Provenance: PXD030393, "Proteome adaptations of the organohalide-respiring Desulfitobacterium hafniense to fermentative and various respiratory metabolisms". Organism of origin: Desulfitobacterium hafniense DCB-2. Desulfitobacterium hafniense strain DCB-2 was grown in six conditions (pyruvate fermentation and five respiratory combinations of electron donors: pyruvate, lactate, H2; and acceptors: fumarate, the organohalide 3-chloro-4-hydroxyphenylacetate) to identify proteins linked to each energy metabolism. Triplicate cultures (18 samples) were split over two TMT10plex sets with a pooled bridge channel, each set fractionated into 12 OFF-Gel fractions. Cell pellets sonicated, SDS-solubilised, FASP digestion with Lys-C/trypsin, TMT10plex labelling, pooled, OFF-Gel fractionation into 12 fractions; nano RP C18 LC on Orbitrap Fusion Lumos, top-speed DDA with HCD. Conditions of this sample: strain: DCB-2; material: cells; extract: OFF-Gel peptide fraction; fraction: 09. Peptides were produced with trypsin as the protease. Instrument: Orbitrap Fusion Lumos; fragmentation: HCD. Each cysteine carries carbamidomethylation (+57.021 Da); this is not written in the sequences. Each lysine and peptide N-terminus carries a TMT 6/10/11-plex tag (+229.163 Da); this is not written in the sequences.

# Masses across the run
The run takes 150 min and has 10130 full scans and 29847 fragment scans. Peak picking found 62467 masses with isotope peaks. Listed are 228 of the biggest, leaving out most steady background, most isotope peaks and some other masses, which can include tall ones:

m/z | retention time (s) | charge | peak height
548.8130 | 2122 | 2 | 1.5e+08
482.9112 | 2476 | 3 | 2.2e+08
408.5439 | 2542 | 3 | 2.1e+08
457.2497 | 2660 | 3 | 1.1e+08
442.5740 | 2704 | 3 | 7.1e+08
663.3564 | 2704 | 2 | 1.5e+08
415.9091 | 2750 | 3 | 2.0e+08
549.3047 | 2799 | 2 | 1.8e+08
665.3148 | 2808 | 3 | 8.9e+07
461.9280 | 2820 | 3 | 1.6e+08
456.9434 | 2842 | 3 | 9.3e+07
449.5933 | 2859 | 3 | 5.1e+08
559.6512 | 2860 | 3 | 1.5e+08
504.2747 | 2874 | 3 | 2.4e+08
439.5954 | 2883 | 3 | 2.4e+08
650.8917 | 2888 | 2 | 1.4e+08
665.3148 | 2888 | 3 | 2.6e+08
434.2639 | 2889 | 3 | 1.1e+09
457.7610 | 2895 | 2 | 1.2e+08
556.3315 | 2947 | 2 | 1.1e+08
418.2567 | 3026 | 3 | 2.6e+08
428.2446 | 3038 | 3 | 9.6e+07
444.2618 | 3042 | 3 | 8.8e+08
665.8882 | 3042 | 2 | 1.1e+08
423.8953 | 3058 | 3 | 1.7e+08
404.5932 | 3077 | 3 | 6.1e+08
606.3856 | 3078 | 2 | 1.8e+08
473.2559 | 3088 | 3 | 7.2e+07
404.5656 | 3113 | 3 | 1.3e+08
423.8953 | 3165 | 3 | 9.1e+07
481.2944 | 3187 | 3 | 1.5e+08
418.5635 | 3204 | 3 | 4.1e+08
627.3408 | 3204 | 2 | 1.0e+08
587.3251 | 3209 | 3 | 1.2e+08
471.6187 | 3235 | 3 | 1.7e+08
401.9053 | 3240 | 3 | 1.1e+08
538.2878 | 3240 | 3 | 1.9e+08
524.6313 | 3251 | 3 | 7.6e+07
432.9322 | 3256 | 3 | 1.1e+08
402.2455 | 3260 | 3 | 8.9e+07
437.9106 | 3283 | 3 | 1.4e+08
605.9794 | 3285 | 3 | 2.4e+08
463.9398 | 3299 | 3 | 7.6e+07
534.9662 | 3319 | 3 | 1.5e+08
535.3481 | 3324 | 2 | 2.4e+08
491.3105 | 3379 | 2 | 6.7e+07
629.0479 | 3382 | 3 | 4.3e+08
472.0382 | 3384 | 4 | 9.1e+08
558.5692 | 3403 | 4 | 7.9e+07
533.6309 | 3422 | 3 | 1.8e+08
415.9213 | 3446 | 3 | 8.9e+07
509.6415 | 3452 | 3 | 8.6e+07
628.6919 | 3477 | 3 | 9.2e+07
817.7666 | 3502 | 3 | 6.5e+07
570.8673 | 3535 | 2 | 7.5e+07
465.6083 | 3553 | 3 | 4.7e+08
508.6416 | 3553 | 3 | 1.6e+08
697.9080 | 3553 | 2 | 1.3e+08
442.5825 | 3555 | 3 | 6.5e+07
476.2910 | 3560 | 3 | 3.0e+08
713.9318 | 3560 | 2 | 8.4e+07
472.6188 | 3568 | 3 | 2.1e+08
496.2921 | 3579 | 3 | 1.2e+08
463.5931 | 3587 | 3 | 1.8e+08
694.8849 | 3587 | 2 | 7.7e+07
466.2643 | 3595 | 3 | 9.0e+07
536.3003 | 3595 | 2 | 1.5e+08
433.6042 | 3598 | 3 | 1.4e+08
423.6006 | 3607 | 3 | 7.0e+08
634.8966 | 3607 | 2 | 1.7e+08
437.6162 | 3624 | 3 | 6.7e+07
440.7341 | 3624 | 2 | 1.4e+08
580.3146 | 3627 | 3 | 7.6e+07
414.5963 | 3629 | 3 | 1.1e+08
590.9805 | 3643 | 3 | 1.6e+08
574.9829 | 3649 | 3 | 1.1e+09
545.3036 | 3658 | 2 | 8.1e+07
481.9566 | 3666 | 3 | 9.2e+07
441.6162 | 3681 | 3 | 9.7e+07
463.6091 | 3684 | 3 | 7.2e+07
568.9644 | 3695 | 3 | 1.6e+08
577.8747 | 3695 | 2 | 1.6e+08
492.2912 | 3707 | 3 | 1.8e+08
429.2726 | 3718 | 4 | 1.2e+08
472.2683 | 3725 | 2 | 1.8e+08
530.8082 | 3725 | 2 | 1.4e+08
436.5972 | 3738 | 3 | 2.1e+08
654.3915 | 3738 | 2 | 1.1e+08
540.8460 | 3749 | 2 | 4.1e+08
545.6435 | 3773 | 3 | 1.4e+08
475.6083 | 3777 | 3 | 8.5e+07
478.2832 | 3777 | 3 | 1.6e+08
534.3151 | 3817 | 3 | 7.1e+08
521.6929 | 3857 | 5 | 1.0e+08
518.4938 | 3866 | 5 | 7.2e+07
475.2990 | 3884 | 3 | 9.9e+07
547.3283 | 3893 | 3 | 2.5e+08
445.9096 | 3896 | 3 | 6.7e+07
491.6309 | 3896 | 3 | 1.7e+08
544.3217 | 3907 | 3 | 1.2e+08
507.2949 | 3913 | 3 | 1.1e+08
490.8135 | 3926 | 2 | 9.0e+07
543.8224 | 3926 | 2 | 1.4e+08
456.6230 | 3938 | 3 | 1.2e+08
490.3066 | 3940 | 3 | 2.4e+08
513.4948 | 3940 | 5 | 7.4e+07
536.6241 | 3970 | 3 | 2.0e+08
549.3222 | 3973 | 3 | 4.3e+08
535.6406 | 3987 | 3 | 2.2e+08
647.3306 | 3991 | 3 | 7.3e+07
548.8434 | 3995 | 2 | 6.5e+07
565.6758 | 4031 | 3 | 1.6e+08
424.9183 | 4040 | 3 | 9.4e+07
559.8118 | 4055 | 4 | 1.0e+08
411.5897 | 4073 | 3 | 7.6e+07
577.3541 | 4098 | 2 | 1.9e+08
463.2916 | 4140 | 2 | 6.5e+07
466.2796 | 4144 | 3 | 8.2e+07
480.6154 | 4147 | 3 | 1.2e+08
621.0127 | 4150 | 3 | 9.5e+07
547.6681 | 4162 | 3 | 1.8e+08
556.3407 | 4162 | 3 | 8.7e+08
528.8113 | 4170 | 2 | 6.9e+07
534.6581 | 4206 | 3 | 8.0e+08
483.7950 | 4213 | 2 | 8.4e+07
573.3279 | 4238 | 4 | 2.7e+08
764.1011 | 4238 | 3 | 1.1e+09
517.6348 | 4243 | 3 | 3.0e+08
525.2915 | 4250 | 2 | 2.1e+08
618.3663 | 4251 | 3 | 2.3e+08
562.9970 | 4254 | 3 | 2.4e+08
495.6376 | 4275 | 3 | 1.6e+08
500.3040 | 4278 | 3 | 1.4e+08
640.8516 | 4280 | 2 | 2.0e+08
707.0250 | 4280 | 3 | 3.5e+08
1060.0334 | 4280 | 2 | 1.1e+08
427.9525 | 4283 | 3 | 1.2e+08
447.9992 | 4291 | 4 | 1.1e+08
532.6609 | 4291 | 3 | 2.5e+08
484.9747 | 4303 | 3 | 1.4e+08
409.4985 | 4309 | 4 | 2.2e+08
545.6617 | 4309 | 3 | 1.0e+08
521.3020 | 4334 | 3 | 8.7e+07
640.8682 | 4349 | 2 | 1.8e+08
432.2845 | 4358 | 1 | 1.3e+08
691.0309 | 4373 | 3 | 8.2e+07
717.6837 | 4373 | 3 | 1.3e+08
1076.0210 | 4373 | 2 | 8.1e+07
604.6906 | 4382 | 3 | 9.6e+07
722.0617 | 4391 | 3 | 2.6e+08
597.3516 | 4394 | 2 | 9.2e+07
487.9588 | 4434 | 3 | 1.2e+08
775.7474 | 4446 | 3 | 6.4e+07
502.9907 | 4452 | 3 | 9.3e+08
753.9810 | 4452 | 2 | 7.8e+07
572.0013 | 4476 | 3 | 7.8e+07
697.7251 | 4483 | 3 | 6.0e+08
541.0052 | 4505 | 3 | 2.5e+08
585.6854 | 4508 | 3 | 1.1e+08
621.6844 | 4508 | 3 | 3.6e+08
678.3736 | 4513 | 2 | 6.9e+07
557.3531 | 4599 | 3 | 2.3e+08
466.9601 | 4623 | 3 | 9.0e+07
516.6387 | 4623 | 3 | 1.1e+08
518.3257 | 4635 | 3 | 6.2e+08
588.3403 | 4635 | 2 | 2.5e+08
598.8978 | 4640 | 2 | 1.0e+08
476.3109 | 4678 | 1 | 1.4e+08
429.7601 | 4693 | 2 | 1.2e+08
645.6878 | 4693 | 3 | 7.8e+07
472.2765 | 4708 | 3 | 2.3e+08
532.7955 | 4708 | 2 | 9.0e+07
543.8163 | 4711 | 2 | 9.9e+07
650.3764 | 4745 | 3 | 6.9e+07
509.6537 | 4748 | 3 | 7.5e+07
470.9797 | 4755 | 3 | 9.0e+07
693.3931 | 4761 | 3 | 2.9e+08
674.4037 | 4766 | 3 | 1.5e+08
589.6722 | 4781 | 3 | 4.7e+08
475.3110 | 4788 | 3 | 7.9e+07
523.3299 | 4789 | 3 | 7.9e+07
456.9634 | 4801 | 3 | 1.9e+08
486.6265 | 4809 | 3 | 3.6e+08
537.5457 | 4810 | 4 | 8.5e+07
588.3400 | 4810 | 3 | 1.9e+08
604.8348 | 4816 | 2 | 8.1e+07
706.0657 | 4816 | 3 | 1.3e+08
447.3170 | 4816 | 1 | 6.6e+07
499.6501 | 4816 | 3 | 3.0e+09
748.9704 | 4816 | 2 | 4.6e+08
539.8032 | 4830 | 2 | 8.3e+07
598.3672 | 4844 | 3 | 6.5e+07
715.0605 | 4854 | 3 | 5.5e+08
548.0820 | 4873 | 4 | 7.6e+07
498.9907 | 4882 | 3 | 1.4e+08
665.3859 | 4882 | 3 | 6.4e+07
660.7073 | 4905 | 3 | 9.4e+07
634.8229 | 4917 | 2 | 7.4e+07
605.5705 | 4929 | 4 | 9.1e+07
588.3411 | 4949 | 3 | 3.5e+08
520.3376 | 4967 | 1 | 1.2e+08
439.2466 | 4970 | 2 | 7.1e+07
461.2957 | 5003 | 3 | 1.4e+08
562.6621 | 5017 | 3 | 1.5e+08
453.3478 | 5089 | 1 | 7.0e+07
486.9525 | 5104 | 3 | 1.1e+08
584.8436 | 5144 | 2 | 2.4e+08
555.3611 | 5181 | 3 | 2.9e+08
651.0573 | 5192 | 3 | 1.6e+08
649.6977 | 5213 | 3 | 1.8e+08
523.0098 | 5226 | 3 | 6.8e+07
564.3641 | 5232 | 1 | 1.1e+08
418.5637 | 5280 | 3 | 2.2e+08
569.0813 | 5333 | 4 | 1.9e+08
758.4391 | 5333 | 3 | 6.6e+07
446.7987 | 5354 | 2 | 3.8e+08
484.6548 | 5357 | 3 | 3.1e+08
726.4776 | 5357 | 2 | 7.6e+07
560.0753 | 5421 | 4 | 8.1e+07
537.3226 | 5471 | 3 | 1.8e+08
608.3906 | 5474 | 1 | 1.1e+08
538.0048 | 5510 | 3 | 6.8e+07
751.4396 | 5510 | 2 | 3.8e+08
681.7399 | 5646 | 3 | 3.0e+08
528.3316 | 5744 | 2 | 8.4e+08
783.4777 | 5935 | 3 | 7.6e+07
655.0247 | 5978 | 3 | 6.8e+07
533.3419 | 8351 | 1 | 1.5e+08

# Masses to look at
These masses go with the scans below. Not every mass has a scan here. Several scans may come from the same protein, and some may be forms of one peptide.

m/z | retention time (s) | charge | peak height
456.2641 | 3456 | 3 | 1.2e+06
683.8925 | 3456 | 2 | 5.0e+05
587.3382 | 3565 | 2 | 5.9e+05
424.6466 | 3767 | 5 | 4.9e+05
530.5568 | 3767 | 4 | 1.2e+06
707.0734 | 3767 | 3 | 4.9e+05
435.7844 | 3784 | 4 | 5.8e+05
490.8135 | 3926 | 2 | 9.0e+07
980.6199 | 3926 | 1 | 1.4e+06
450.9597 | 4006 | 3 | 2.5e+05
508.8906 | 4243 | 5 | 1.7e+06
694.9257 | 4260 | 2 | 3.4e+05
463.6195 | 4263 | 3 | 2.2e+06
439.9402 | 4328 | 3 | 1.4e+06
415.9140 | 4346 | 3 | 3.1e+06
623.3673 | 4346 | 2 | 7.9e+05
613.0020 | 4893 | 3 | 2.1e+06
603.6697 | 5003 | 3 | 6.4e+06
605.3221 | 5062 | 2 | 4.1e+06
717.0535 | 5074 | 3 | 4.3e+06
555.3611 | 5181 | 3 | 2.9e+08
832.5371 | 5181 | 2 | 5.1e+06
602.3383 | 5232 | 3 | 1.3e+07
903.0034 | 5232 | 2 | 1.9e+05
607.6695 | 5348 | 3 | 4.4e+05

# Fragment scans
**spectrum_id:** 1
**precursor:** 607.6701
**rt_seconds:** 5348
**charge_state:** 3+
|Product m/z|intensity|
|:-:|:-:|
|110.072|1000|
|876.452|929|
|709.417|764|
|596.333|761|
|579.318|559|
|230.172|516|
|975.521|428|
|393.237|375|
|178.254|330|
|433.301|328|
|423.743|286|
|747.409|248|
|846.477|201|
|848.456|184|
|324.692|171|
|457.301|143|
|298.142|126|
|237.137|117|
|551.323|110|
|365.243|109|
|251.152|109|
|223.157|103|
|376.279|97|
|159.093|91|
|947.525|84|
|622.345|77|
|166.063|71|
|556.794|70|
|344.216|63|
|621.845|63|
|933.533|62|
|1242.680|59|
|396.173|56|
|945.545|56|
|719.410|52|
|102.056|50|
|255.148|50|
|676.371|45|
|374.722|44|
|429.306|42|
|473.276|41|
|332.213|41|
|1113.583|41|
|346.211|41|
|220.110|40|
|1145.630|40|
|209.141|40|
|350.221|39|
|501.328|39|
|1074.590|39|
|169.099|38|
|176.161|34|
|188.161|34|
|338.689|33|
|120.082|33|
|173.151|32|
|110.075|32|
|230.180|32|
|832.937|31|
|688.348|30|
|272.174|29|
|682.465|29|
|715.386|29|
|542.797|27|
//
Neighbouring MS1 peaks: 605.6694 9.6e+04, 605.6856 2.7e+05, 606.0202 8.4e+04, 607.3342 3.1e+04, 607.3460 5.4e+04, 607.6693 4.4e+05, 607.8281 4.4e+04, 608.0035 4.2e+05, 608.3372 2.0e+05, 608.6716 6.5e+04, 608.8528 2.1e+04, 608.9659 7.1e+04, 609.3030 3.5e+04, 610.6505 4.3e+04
Labelled peaks:
102.056: imm E
110.072: imm H
159.093: imm W
169.099: int PA
209.141: int VH-CO
223.157: int HL-CO
230.172: intact tag
237.137: int VH
251.152: int HL
298.142: int PAE
350.221: int VHL
365.243: a1
376.279: y1
393.237: b1
423.743: y5^2
433.301: y2
473.276: y6^2
551.323: a2
556.794: b7^2
579.318: b2
596.333: y3
621.845: y9^2
622.345: y9^2 M+1
676.371: b3
709.417: y4
719.410: a4
747.409: b4
846.477: y5
848.456: a5
876.452: b5
945.545: y6
947.525: a6
975.521: b6
1074.590: y7
1145.630: y8
1242.680: y9
Best match: YWPAEVHLM(+31.99)GK
Reliability: 90%

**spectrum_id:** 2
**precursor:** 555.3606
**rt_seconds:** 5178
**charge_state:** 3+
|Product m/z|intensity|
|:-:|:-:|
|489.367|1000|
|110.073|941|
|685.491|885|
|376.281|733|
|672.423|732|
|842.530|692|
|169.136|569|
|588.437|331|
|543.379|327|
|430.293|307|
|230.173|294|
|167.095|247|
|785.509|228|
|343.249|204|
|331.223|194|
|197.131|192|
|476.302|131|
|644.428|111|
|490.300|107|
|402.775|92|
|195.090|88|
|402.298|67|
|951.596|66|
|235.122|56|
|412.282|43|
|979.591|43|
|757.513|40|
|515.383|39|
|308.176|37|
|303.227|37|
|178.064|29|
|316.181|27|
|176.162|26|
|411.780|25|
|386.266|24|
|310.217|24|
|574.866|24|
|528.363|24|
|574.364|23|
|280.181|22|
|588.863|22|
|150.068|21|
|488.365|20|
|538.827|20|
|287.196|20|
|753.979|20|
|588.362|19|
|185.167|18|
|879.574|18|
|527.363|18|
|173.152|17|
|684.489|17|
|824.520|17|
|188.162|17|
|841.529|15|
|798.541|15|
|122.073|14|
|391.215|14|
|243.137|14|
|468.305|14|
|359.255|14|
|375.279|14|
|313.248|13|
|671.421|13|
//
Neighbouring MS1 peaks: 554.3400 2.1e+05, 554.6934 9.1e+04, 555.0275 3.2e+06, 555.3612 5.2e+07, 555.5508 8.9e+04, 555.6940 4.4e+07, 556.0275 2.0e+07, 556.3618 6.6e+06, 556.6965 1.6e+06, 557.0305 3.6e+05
Labelled peaks:
110.073: imm H
167.095: int GH-CO
169.136: int PV-CO
195.090: int GH
197.131: int PV
230.173: intact tag
235.122: int HP
243.137: int LE
303.227: a1
308.176: int IGH
310.217: int PVI
331.223: b1
343.249: y4^2
359.255: y1-NH3
376.281: y1
391.215: int GHPV
402.298: a2
411.780: y5^2
412.282: b2-H2O
430.293: b2
489.367: y2
490.300: b7^2
515.383: a3
538.827: b8^2
543.379: b3
588.362: b9^2
588.437: y3
588.863: b9^2 M+1
644.428: a4
672.423: b4
685.491: y4
757.513: a5
785.509: b5
824.520: b6-H2O
842.530: b6
879.574: y6
951.596: a7
979.591: b7
Best match: TVLEIGHPVIK
Reliability: 99%

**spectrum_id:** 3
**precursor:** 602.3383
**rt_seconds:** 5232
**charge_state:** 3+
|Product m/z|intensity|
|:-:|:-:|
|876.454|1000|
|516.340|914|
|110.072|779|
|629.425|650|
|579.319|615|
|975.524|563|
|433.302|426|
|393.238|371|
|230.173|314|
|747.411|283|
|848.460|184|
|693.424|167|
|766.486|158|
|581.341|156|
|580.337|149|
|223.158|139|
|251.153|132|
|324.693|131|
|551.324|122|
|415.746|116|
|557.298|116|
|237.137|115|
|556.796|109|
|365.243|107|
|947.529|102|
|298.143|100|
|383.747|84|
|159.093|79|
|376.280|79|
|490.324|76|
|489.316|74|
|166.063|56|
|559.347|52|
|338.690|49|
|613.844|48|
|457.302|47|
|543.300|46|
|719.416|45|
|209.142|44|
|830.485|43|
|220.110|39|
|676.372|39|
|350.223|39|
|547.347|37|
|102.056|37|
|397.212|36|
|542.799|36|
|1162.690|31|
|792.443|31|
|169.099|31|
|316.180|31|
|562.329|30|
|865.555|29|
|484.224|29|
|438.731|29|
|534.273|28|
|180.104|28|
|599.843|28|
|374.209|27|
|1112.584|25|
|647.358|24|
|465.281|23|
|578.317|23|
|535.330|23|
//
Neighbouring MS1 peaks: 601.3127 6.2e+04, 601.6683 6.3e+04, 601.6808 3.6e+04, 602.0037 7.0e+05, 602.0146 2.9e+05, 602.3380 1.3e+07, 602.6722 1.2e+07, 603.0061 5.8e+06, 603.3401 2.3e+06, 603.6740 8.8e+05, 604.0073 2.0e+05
Against scan 1, this peptide measures about 16.00 Da lighter. Recurring here: that scan's b2, b3, b4, b5, b6, b7^2, y1 and y2. Moved by the same mass, divided by the ion's charge: that scan's y3 to 580.337, y4 to 693.424, y5 to 830.485, y5^2 to 415.746, y6^2 to 465.281.
Labelled peaks:
102.056: imm E
110.072: imm H
159.093: imm W
169.099: int PA
209.142: int VH-CO
223.158: int HL-CO
230.173: intact tag
237.137: int VH
251.153: int HL
298.143: int PAE
350.223: int VHL
365.243: a1
376.280: y1
383.747: y5-CH4SO^2
393.238: b1
397.212: int PAEV
415.746: y5^2
433.302: y2
465.281: y6^2
484.224: int WPAE
516.340: y3-CH4SO
534.273: int PAEVH
551.324: a2
556.796: b7^2
557.298: b7^2 M+1
562.329: y3-H2O
579.319: b2
580.337: y3
613.844: y9^2
629.425: y4-CH4SO
647.358: int PAEVHL
676.372: b3
693.424: y4
719.416: a4
747.411: b4
766.486: y5-CH4SO
830.485: y5
848.460: a5
865.555: y6-CH4SO
876.454: b5
947.529: a6
975.524: b6
1112.584: b7
1162.690: y9-CH4SO
Best match: YWPAEVHLM(+15.99)GK
Reliability: 99%

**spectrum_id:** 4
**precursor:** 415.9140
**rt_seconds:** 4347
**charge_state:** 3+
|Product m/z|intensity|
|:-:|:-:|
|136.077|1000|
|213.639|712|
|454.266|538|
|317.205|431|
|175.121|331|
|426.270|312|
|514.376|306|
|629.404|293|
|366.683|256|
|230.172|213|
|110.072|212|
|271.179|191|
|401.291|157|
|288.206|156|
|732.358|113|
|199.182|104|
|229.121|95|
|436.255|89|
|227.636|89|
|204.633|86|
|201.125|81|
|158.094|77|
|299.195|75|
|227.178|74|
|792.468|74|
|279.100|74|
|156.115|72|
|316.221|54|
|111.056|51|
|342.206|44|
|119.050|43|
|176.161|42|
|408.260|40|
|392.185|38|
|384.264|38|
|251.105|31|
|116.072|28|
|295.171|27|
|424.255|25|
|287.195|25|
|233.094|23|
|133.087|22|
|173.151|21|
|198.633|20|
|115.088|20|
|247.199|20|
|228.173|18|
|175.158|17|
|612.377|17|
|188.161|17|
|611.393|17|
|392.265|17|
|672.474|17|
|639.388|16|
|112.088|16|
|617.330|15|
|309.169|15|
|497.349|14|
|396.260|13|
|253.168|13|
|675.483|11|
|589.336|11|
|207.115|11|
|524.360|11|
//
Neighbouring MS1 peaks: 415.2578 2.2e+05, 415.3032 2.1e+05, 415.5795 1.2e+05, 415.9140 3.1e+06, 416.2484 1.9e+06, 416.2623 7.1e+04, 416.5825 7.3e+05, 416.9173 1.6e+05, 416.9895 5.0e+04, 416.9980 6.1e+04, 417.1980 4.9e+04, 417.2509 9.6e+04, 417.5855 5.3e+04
Labelled peaks:
110.072: imm H
112.088: imm R-NH3
136.077: imm Y
158.094: y1-NH3
175.121: y1
199.182: int LI-CO
201.125: int DL-CO
227.178: int LI
227.636: b2^2
229.121: int DL
230.172: intact tag
251.105: int YD-CO
271.179: y2-NH3
279.100: int YD
288.206: y2
309.169: b3^2
317.205: b1
342.206: int DLI
366.683: b4^2
384.264: y3-NH3
392.185: int YDL
401.291: y3
426.270: a2
436.255: b2-H2O
454.266: b2
497.349: y4-NH3
514.376: y4
589.336: a3
611.393: y5-H2O
612.377: y5-NH3
617.330: b3
629.404: y5
732.358: b4
792.468: y6
Best match: SHYDLILR
Reliability: 99%

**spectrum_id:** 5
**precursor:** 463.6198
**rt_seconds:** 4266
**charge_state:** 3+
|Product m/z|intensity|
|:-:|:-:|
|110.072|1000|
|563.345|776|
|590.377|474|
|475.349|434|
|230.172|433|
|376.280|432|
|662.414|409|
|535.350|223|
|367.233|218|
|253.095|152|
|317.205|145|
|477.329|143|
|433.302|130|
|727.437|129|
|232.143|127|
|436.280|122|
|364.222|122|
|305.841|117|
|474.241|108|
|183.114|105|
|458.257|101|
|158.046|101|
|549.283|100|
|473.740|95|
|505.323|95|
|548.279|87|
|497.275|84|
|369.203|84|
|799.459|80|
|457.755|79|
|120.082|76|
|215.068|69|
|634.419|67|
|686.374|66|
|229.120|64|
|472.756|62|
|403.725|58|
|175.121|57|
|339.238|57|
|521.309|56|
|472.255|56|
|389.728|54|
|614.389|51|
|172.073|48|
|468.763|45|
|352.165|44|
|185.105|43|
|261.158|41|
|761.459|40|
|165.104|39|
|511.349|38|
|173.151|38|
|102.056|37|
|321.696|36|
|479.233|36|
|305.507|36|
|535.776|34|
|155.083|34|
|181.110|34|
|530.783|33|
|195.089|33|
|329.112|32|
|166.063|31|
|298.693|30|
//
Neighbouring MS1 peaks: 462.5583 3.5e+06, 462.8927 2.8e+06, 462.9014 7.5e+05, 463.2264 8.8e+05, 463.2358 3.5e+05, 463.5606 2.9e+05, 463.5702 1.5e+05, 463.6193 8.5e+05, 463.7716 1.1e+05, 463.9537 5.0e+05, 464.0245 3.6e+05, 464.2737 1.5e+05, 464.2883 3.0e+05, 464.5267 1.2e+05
Labelled peaks:
110.072: imm H
120.082: imm F
230.172: intact tag
253.095: int HD
317.205: b1
352.165: int VHD
364.222: y4^2
376.280: y1
436.280: a2
457.755: b6^2
475.349: y2
535.350: a3
563.345: b3
590.377: y3
634.419: a4
662.414: b4
727.437: y4
Best match: SFVVHDVK
Reliability: 99%

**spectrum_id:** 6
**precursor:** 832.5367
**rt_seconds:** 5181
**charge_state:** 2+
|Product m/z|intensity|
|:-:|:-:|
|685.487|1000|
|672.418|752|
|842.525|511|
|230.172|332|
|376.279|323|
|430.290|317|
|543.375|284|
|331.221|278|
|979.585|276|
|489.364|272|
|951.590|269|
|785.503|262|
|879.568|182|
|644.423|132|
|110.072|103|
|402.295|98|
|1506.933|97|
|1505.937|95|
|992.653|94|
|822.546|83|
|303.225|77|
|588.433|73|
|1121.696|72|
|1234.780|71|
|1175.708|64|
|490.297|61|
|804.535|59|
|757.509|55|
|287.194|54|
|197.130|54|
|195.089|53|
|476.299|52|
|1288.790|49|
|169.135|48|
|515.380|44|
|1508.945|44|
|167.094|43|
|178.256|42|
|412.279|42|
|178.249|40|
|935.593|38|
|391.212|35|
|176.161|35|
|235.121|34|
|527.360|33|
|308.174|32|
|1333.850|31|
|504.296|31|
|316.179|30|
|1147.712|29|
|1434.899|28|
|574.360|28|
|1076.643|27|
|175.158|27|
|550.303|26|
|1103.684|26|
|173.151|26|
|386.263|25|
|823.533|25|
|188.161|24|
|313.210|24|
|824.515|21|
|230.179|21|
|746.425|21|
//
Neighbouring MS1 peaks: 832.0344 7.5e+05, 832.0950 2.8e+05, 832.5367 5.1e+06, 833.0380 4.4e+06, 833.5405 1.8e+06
The same neutral mass as scan 2, at another charge and at about the same time. The peaks in common include scan 2's b6, b7, b7^2, y1, y2, y3, y4 and y6.
Labelled peaks:
110.072: imm H
167.094: int GH-CO
169.135: int PV-CO
195.089: int GH
197.130: int PV
230.172: intact tag
235.121: int HP
303.225: a1
308.174: int IGH
331.221: b1
376.279: y1
391.212: int GHPV
402.295: a2
412.279: b2-H2O
430.290: b2
489.364: y2
490.297: b7^2
515.380: a3
543.375: b3
588.433: y3
644.423: a4
672.418: b4
685.487: y4
757.509: a5
785.503: b5
822.546: y5
823.533: prec-H2O^2
824.515: b6-H2O
842.525: b6
879.568: y6
951.590: a7
979.585: b7
992.653: y7
1076.643: b8
1103.684: y8-H2O
1121.696: y8
1147.712: a9
1175.708: b9
1234.780: y9
1288.790: b10
1333.850: y10
Best match: TVLEIGHPVIK
Reliability: 99%

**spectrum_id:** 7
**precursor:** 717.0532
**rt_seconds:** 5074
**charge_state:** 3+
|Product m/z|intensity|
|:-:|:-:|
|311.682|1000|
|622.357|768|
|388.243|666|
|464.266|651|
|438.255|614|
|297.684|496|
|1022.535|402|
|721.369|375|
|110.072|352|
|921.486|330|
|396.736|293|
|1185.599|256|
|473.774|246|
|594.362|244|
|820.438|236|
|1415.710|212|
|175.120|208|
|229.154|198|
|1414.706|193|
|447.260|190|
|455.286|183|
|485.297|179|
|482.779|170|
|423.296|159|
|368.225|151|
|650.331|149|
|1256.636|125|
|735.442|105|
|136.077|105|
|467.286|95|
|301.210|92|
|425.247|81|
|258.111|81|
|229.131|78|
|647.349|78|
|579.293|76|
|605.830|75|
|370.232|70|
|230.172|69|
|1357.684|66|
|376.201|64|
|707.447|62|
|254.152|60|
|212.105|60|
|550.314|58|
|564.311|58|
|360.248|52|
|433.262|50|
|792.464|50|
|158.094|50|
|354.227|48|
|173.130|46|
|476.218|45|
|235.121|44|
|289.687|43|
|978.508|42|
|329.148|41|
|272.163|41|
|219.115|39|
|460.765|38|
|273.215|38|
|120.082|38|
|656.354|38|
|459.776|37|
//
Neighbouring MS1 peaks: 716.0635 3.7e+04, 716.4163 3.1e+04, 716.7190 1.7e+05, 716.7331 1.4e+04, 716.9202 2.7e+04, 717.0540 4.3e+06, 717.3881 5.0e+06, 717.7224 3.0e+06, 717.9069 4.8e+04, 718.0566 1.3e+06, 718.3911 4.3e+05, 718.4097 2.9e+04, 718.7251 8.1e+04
Labelled peaks:
110.072: imm H
120.082: imm F
136.077: imm Y
158.094: y1-NH3
175.120: y1
219.115: int AF
229.131: y2-NH3
230.172: intact tag
235.121: int PH
254.152: int IGT-H2O
258.111: int AAD
272.163: int IGT
273.215: a1
301.210: b1
311.682: b4^2
329.148: int AADA
360.248: a2
368.225: b5^2
370.232: b2-H2O
376.201: y3-NH3
388.243: b2
396.736: b6^2
438.255: b7-H2O^2
447.260: b7^2
464.266: y4
467.286: b3-H2O
473.774: b8-H2O^2
482.779: b8^2
485.297: b3
564.311: b9^2
579.293: y5
594.362: a4
605.830: b10-H2O^2
622.357: b4
650.331: y6
656.354: b11-H2O^2
707.447: a5
721.369: y7
735.442: b5
792.464: b6
820.438: y8
921.486: y9
1022.535: y10
1185.599: y11
1256.636: y12
1357.684: y13
1414.706: y14
1415.710: y14 M+1
Best match: ASPHIGTAYTTVAADAFAR
Reliability: 99%

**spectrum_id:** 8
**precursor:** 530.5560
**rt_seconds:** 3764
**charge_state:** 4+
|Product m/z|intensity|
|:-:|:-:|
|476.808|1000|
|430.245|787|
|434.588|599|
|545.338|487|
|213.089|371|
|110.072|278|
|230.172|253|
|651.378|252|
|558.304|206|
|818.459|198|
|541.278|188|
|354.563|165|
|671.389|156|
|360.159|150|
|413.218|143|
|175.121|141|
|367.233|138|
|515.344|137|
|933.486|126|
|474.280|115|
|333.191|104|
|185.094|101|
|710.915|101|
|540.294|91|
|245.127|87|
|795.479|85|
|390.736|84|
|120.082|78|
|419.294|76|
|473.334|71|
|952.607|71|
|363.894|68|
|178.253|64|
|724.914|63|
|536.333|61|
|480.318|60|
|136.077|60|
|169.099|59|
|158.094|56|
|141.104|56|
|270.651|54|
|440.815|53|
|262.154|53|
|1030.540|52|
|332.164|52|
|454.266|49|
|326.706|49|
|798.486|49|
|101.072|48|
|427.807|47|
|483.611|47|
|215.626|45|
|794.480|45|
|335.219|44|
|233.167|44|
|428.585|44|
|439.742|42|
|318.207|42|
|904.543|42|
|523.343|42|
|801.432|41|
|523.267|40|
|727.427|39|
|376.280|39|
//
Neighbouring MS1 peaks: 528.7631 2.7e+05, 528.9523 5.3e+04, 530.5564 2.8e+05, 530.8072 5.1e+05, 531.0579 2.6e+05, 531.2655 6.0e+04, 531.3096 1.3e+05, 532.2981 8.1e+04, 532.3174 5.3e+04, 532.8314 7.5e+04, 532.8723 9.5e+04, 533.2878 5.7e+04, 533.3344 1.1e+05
Labelled peaks:
101.072: imm Q
110.072: imm H
120.082: imm F
141.104: int PA-CO
158.094: y1-NH3
169.099: int PA
175.121: y1
185.094: int PD-CO
213.089: int PD
215.626: y4^2
230.172: intact tag
245.127: y2-NH3
262.154: y2
270.651: y5-H2O^2
318.207: b4^3
333.191: y3
360.159: int PDF
363.894: b5^3
367.233: b1
413.218: y4-NH3
419.294: b3^2
430.245: y4
434.588: b7^3
476.808: b4^2
480.318: b2
483.611: b8^3
536.333: b5-H2O^2
540.294: y5-H2O
541.278: y5-NH3
545.338: b5^2
558.304: y5
651.378: b7^2
671.389: y6
724.914: b8^2
801.432: y7-NH3
818.459: y7
933.486: y8
952.607: b4
1030.540: y9
Best match: HIKDHPDFIQPASR
Reliability: 99%

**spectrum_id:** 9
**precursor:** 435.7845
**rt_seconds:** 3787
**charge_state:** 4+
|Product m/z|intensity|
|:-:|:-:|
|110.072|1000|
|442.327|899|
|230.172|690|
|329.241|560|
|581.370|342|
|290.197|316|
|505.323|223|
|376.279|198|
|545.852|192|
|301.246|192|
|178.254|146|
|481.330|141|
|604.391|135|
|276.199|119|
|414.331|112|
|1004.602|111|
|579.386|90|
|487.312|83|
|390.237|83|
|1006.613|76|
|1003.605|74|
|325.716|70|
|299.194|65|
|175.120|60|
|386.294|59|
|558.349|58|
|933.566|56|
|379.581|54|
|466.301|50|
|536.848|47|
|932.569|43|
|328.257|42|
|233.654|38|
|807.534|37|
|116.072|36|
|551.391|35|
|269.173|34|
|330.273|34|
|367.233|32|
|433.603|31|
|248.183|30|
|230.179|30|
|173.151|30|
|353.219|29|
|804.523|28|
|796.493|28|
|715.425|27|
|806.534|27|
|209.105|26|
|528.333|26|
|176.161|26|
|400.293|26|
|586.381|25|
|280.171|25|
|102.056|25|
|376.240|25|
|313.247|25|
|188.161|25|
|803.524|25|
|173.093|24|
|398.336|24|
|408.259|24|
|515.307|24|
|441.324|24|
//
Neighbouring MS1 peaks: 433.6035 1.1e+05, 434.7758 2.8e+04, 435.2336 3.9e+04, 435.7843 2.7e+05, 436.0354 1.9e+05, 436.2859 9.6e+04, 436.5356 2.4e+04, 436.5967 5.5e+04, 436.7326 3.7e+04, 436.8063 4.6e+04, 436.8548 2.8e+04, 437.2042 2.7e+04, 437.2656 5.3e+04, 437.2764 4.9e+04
Labelled peaks:
102.056: imm E
110.072: imm H
209.105: int HA
230.172: intact tag
290.197: b3^2
301.246: a1
325.716: b4^2
329.241: b1
376.279: y1
379.581: b6^3
390.237: b5^2
414.331: a2
433.603: y7^3
442.327: b2
481.330: y4^2
487.312: y2-H2O
505.323: y2
536.848: y5-H2O^2
545.852: y5^2
551.391: a3
558.349: int AEK
579.386: b3
581.370: y6^2
586.381: y3-H2O
604.391: y3
715.425: int EKVE
Best match: VLHAEKVEK
Reliability: 99%

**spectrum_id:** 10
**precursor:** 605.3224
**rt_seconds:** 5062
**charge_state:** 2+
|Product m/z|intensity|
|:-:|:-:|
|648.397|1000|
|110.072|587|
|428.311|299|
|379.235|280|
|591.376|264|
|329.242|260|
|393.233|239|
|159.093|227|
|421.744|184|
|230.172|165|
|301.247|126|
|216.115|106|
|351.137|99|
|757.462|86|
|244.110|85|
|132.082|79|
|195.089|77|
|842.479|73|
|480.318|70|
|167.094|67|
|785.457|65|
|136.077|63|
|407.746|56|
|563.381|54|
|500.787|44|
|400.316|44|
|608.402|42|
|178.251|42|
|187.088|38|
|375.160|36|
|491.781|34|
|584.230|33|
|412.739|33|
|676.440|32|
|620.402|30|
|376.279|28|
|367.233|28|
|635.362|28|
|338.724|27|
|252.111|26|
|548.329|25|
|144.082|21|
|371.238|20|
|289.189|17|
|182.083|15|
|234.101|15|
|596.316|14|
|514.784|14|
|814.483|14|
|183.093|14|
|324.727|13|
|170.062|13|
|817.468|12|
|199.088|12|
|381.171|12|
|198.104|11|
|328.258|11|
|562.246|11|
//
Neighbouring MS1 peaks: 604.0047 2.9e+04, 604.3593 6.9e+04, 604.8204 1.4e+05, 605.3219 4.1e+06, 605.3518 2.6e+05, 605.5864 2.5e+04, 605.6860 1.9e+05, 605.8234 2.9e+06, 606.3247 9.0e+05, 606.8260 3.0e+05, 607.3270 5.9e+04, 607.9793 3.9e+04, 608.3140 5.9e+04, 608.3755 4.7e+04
Labelled peaks:
110.072: imm H
136.077: imm Y
159.093: imm W
167.094: int GH-CO
182.083: y1
195.089: int GH
216.115: int GW-CO
230.172: intact tag
244.110: int GW
252.111: int GHG
301.247: a1
329.242: b1
381.171: int HGW
393.233: b5^2
400.316: a2
412.739: b6-H2O^2
421.744: b6^2
428.311: b2
514.784: b7^2
562.246: y4
563.381: a3
591.376: b3
596.316: prec-H2O^2
620.402: a4
648.397: b4
757.462: a5
785.457: b5
814.483: a6
842.479: b6
Best match: VVYGHGWY
Reliability: 98%

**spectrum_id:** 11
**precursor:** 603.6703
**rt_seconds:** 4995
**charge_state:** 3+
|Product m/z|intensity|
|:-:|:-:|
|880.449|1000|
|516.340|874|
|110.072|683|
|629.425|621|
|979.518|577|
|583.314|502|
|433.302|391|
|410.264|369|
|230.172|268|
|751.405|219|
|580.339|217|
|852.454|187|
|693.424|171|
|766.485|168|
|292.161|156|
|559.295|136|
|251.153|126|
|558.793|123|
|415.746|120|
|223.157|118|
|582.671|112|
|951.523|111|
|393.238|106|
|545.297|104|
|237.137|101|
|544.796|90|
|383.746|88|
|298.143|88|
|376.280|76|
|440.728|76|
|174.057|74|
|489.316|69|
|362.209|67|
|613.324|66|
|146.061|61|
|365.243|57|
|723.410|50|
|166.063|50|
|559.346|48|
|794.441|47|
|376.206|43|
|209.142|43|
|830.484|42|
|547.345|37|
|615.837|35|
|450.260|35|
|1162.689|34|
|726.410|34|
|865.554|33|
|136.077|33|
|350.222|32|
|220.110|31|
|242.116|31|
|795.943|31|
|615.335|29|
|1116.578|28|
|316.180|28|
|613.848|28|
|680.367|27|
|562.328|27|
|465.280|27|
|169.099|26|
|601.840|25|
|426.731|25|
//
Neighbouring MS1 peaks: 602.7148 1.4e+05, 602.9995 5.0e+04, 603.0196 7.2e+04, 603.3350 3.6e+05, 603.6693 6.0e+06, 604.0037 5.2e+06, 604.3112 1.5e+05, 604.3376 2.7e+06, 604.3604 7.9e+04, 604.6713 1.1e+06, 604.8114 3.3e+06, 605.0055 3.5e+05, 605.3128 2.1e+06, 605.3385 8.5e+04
Compared with scan 3, the neutral mass is about 4.00 Da heavier. Recurring here: that scan's y1, y2, y3, y4, y5, y5^2, y6^2 and y9^2. Moved by the same mass: scan 3's b2 to 583.314, b3 to 680.367, b4 to 751.405, b5 to 880.449, b6 to 979.518.
Labelled peaks:
110.072: imm H
136.077: imm Y
169.099: int PA
209.142: int VH-CO
223.157: int HL-CO
230.172: intact tag
237.137: int VH
251.153: int HL
298.143: int PAE
350.222: int VHL
365.243: a1
376.280: y1
383.746: y5-CH4SO^2
393.238: b1
415.746: y5^2
433.302: y2
465.280: y6^2
516.340: y3-CH4SO
558.793: b7^2
559.295: b7^2 M+1
562.328: y3-H2O
580.339: y3
583.314: b2
613.848: y9^2
615.335: b8^2
615.837: b8^2 M+1
629.425: y4-CH4SO
680.367: b3
693.424: y4
723.410: a4
751.405: b4
766.485: y5-CH4SO
830.484: y5
852.454: a5
865.554: y6-CH4SO
880.449: b5
951.523: a6
979.518: b6
1116.578: b7
1162.689: y9-CH4SO
Best match: YW(+3.99)PAEVHLM(+15.99)GK
Reliability: 90%

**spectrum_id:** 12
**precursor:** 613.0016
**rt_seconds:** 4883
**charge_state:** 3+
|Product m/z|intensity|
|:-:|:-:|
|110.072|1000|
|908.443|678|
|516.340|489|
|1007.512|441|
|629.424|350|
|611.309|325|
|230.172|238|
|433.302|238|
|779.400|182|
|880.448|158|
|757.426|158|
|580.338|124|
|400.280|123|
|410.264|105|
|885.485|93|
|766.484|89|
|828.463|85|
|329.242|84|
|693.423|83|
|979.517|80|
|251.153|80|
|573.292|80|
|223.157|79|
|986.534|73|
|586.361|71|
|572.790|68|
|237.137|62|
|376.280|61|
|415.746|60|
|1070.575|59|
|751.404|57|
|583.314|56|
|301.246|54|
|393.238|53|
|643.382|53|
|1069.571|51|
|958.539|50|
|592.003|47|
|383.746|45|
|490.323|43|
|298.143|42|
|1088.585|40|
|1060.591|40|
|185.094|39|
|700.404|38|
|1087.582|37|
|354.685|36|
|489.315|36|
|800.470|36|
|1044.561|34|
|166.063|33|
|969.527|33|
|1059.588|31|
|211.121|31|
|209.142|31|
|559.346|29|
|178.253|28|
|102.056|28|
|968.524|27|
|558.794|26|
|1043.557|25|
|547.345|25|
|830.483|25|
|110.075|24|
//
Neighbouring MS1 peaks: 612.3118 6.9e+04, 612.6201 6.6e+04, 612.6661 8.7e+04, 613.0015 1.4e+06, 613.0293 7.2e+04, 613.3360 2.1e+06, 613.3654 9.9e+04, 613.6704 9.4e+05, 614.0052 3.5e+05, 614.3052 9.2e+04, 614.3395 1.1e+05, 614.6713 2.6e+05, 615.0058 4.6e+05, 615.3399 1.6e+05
Relative to scan 1, this peptide measures about 15.99 Da heavier. The peaks in common include scan 1's b1, y1 and y2.
Labelled peaks:
102.056: imm E
110.072: imm H
209.142: int VH-CO
223.157: int HL-CO
230.172: intact tag
237.137: int VH
251.153: int HL
298.143: int PAE
376.280: y1
383.746: y5-CH4SO^2
393.238: b1
415.746: y5^2
433.302: y2
516.340: y3-CH4SO
572.790: b7^2
573.292: b7^2 M+1
580.338: y3
583.314: a2
611.309: b2
629.424: y4-CH4SO
693.423: y4
751.404: a4
766.484: y5-CH4SO
779.400: b4
830.483: y5
880.448: a5
908.443: b5
979.517: a6
1007.512: b6
Best match: YW(+31.99)PAEVHLM(+15.99)GK
Reliability: 90%

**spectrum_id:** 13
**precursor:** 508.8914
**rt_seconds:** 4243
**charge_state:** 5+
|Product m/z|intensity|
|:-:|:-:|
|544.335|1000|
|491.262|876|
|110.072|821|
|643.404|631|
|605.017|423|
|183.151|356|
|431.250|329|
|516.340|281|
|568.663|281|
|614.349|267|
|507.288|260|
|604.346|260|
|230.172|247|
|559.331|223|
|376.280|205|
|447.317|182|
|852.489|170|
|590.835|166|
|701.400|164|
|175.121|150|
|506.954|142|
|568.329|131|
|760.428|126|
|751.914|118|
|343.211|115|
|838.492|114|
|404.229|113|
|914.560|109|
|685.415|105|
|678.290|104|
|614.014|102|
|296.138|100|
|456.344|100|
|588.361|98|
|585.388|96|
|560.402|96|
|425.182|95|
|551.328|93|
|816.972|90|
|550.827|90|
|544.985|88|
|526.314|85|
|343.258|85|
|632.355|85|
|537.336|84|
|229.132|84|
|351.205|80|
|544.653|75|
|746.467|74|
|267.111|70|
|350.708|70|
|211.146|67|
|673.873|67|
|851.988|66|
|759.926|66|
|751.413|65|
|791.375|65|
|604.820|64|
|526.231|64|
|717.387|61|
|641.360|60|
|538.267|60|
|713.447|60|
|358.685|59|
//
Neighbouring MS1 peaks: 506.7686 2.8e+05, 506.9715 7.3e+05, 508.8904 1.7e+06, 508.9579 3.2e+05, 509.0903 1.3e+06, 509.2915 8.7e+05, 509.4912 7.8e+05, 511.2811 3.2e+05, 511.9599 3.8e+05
Labelled peaks:
110.072: imm H
175.121: y1
229.132: y2-NH3
230.172: intact tag
351.205: y7^2
404.229: y4
491.262: y5
506.954: b9^3
507.288: b9^3 M+1
544.653: b10^3
544.985: b10^3 M+1
550.827: b6^2
551.328: b6^2 M+1
568.329: b11^3
604.346: y6
614.014: b12^3
701.400: y7
751.413: b9-NH3^2
751.914: b9-NH3^2 M+1
759.926: b9^2
851.988: b11^2
Best match: KTPEGEFRDIAHPISSAAR
Reliability: 99%

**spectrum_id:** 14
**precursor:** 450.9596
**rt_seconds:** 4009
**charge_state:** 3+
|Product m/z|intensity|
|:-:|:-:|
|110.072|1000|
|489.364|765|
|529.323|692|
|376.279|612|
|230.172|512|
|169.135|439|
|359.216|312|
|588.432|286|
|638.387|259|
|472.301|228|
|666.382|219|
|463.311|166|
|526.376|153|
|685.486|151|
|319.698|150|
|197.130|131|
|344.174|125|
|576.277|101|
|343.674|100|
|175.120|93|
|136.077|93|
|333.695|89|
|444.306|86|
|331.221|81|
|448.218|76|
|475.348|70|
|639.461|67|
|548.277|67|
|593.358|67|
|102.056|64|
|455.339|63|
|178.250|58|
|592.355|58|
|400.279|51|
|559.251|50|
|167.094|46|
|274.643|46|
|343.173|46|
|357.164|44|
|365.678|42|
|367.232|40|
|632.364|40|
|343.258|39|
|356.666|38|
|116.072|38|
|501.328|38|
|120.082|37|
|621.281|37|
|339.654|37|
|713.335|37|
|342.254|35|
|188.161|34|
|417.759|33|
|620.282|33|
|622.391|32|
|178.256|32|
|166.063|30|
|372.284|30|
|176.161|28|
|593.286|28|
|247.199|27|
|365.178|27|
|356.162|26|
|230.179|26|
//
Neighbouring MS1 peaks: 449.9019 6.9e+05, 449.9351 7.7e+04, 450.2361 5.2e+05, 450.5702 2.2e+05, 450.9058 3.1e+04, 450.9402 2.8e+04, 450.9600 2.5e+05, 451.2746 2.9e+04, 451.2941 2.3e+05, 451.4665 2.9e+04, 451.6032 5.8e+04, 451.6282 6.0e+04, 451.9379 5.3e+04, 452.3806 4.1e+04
Against scan 6, the neutral mass is about 313.20 Da lighter. The peaks in common include scan 6's y1, y2, y3 and y4. Shifted by that mass, divided by the ion's charge: that scan's b4 to 359.216 (b1 here), b5 to 472.301 (b2 here), b6 to 529.323 (b3 here), b7 to 666.382 (b4 here), b7^2 to 333.695 (b4^2 here).
Labelled peaks:
102.056: imm E
110.072: imm H
169.135: int PV-CO
197.130: int PV
230.172: intact tag
331.221: a1
333.695: b4^2
359.216: b1
376.279: y1
444.306: a2
472.301: b2
489.364: y2
501.328: a3
529.323: b3
588.432: y3
638.387: a4
666.382: b4
685.486: y4
Best match: EIGHPVIK
Reliability: 99%

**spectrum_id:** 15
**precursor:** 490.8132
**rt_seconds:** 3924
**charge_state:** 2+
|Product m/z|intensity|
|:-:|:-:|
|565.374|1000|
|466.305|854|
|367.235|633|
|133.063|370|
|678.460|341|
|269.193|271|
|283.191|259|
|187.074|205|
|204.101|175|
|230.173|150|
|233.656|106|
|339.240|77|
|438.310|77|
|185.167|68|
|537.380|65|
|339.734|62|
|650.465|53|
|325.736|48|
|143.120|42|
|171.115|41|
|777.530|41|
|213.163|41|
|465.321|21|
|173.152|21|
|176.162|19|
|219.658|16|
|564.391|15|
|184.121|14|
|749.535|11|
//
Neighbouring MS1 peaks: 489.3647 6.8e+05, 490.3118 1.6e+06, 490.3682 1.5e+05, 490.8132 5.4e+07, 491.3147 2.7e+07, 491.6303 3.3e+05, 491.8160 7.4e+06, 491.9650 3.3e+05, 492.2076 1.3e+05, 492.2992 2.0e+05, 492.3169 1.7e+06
Labelled peaks:
133.063: y1
143.120: int VA-CO
171.115: int VA
185.167: int VI-CO
187.074: y2-NH3
204.101: y2
213.163: int VI
230.173: intact tag
339.240: a1
339.734: b4^2
367.235: b1
438.310: a2
466.305: b2
537.380: a3
565.374: b3
650.465: a4
678.460: b4
749.535: a5
777.530: b5
Best match: HVVIVAN
Reliability: 99%

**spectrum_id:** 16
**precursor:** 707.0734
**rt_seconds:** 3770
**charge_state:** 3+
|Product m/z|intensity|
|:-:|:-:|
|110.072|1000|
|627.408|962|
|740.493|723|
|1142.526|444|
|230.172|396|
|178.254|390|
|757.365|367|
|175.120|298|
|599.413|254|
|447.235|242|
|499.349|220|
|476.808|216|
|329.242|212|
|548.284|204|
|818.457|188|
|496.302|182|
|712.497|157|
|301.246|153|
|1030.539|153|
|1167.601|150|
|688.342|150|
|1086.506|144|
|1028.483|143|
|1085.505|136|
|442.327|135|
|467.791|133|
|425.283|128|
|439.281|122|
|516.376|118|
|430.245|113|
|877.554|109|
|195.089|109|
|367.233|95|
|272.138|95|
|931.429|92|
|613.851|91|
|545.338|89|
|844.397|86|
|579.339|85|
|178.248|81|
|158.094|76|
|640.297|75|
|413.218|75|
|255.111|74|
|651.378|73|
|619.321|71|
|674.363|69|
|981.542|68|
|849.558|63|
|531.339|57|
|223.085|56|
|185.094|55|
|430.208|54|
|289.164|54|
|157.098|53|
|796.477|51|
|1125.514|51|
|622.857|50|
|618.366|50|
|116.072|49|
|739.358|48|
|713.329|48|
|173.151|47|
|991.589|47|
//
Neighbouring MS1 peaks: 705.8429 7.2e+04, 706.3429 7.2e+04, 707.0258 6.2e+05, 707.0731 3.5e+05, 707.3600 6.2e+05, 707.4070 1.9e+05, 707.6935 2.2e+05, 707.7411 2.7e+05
Same neutral mass as scan 8, at another charge and at about the same time. The peaks in common include that scan's b1, b4^2, b5^2, b7^2, y1, y4, y7 and y9.
Labelled peaks:
110.072: imm H
158.094: y1-NH3
175.120: y1
230.172: intact tag
367.233: b1
413.218: y4-NH3
430.245: y4
476.808: b4^2
545.338: b5^2
651.378: b7^2
818.457: y7
1030.539: y9
1167.601: y10
Best match: HIKDHPDFIQPASR
Reliability: 90%

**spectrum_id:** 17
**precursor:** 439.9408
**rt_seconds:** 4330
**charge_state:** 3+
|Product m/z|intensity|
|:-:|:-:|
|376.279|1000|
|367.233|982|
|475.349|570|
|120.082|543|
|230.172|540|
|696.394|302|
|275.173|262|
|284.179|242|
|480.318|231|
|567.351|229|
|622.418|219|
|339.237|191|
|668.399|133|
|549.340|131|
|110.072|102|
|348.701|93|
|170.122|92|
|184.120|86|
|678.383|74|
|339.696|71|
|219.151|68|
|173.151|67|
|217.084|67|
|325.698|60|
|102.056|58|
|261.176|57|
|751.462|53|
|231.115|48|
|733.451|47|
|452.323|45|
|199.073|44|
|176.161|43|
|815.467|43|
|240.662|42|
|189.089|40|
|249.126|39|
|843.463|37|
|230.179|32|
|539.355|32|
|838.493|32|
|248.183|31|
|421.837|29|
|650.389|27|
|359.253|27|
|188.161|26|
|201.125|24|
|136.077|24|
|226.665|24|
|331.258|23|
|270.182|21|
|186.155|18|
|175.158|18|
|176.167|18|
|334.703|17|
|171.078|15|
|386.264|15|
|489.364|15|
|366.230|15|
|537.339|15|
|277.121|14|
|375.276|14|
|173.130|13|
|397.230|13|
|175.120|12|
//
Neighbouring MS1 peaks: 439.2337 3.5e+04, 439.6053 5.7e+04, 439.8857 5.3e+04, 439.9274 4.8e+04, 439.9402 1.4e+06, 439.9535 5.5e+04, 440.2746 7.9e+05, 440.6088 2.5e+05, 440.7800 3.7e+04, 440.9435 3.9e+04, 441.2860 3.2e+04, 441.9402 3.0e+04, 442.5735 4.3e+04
Labelled peaks:
102.056: imm E
110.072: imm H
120.082: imm F
173.130: int LS-CO
184.120: b1^2
189.089: int SE-CO
199.073: int SE-H2O
201.125: int LS
217.084: int SE
230.172: intact tag
240.662: b2^2
249.126: int EF-CO
275.173: b3-H2O^2
277.121: int EF
284.179: b3^2
339.237: a1
339.696: b4-H2O^2
348.701: b4^2
359.253: y1-NH3
367.233: b1
376.279: y1
452.323: a2
475.349: y2
480.318: b2
539.355: a3
549.340: b3-H2O
567.351: b3
622.418: y3
668.399: a4
678.383: b4-H2O
696.394: b4
733.451: y4-H2O
751.462: y4
815.467: a5
838.493: y5
843.463: b5
Best match: HLSEFVK
Reliability: 99%

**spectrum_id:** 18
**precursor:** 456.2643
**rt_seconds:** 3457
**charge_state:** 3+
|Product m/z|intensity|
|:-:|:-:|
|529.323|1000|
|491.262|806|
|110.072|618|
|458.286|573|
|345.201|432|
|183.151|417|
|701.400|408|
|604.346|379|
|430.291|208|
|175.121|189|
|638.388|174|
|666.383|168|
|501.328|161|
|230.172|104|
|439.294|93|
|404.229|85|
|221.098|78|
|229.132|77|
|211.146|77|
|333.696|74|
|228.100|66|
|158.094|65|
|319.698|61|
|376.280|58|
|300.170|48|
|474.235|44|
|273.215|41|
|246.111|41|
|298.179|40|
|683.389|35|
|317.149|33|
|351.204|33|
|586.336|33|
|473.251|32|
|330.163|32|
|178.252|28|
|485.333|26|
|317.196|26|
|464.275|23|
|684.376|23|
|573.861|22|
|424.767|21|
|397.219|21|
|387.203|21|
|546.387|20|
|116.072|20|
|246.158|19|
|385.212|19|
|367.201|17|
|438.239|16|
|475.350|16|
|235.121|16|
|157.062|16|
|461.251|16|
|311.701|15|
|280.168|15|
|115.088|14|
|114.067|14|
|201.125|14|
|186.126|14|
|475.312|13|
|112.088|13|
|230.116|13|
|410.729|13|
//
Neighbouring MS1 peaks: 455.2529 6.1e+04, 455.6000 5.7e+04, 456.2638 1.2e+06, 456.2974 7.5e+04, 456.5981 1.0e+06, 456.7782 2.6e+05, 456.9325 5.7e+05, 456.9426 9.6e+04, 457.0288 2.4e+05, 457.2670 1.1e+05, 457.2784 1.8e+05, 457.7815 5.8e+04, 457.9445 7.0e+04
Relative to scan 13, the neutral mass is about 1173.65 Da lighter. Recurring here: that scan's y1, y4, y5, y6, y7 and y7^2.
Labelled peaks:
110.072: imm H
112.088: imm R-NH3
158.094: y1-NH3
175.121: y1
183.151: int PI-CO
201.125: int IS
211.146: int PI
228.100: int SSA-H2O
229.132: y2-NH3
230.116: int SAA
230.172: intact tag
235.121: int HP
246.111: int SSA
246.158: y2
280.168: int PIS-H2O
298.179: int PIS
300.170: y3-NH3
317.149: int SSAA
317.196: y3
333.696: b4^2
345.201: b1
351.204: y7^2
385.212: int PISS
387.203: y4-NH3
404.229: y4
410.729: y8-H2O^2
430.291: a2
458.286: b2
473.251: y5-H2O
474.235: y5-NH3
491.262: y5
501.328: a3
529.323: b3
586.336: y6-H2O
604.346: y6
638.388: a4
666.383: b4
683.389: y7-H2O
684.376: y7-NH3
701.400: y7
Best match: DIAHPISSAAR
Reliability: 99%

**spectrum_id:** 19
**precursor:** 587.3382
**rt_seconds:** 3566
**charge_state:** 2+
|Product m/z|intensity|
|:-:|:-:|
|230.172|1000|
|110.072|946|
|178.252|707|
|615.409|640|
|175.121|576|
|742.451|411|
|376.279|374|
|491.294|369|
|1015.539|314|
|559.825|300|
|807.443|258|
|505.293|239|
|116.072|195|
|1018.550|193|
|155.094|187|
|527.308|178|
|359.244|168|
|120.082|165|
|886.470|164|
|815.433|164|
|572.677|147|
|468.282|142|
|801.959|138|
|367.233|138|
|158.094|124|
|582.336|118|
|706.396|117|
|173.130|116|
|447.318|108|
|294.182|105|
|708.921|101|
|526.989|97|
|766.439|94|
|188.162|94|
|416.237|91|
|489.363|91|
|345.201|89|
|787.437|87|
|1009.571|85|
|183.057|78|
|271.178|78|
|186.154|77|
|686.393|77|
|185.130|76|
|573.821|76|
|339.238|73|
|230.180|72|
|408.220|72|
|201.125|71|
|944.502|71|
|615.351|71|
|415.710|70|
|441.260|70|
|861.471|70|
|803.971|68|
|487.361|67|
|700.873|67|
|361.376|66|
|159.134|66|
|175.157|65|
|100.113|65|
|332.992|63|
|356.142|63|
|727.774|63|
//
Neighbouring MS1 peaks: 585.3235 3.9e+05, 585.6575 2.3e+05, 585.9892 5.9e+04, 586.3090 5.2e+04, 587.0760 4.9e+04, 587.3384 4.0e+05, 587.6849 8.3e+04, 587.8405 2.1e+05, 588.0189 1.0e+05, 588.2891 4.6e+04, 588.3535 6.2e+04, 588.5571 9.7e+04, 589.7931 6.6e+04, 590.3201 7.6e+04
Labelled peaks:
110.072: imm H
120.082: imm F
158.094: y1-NH3
175.121: y1
230.172: intact tag
271.178: y2-NH3
339.238: a1
359.244: y3
367.233: b1
408.220: b5^2
468.282: b2
615.351: b3
686.393: b4
706.396: y6
787.437: a5
807.443: y7
815.433: b5
886.470: b6
Best match: HTFAEAIR
Reliability: 99%

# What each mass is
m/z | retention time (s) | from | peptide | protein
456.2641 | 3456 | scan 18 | DIAHPISSAAR | spoVG
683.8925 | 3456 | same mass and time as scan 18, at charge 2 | DIAHPISSAAR | spoVG
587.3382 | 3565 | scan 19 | HTFAEAIR | metG
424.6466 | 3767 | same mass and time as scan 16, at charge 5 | HIKDHPDFIQPASR | metG
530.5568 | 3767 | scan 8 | HIKDHPDFIQPASR | metG
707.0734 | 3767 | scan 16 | HIKDHPDFIQPASR | metG
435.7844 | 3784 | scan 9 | VLHAEKVEK | metG
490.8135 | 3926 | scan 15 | HVVIVAN | metG
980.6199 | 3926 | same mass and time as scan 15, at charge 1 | HVVIVAN | metG
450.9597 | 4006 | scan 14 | EIGHPVIK | UspA domain protein (B8G1S8)
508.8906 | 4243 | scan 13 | KTPEGEFRDIAHPISSAAR | spoVG
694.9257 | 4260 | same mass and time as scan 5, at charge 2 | SFVVHDVK | spoVG
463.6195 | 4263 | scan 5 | SFVVHDVK | spoVG
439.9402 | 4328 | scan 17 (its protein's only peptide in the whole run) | HLSEFVK | Sigma54 specific transcriptional regulator, Fis family (B8FV05) (rests on one peptide)
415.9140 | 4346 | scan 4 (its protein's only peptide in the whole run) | SHYDLILR | allB (rests on one peptide)
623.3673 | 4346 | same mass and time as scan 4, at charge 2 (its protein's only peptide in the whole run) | SHYDLILR | allB (rests on one peptide)
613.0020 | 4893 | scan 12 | YW(+31.99)PAEVHLM(+15.99)GK | metG
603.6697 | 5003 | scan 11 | YW(+3.99)PAEVHLM(+15.99)GK | metG
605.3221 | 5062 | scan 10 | VVYGHGWY | metG
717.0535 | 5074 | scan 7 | ASPHIGTAYTTVAADAFAR | metG
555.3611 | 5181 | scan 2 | TVLEIGHPVIK | UspA domain protein (B8G1S8)
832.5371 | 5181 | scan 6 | TVLEIGHPVIK | UspA domain protein (B8G1S8)
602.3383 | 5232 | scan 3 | YWPAEVHLM(+15.99)GK | metG
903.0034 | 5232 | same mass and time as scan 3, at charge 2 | YWPAEVHLM(+15.99)GK | metG
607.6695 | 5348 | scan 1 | YWPAEVHLM(+31.99)GK | metG

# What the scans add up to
- Scans 1, 3, 7, 8, 9, 10, 11, 12, 15, 16 and 19: 7 peptides of Methionine--tRNA ligase (metG, B8FY31). These scans cover residues 14-32, 173-186, 247-257, 281-288, 444-451, 558-566 and 601-607 of its 647 residues.
- Scans 2, 6 and 14: 2 peptides of UspA domain protein (Dhaf_0384, B8G1S8). These scans cover residues 85-95 of its 142 residues.
- Scans 5, 13 and 18: 3 peptides of Putative septation protein SpoVG (spoVG, B8FY54). These scans cover residues 28-35 and 51-69 of its 84 residues.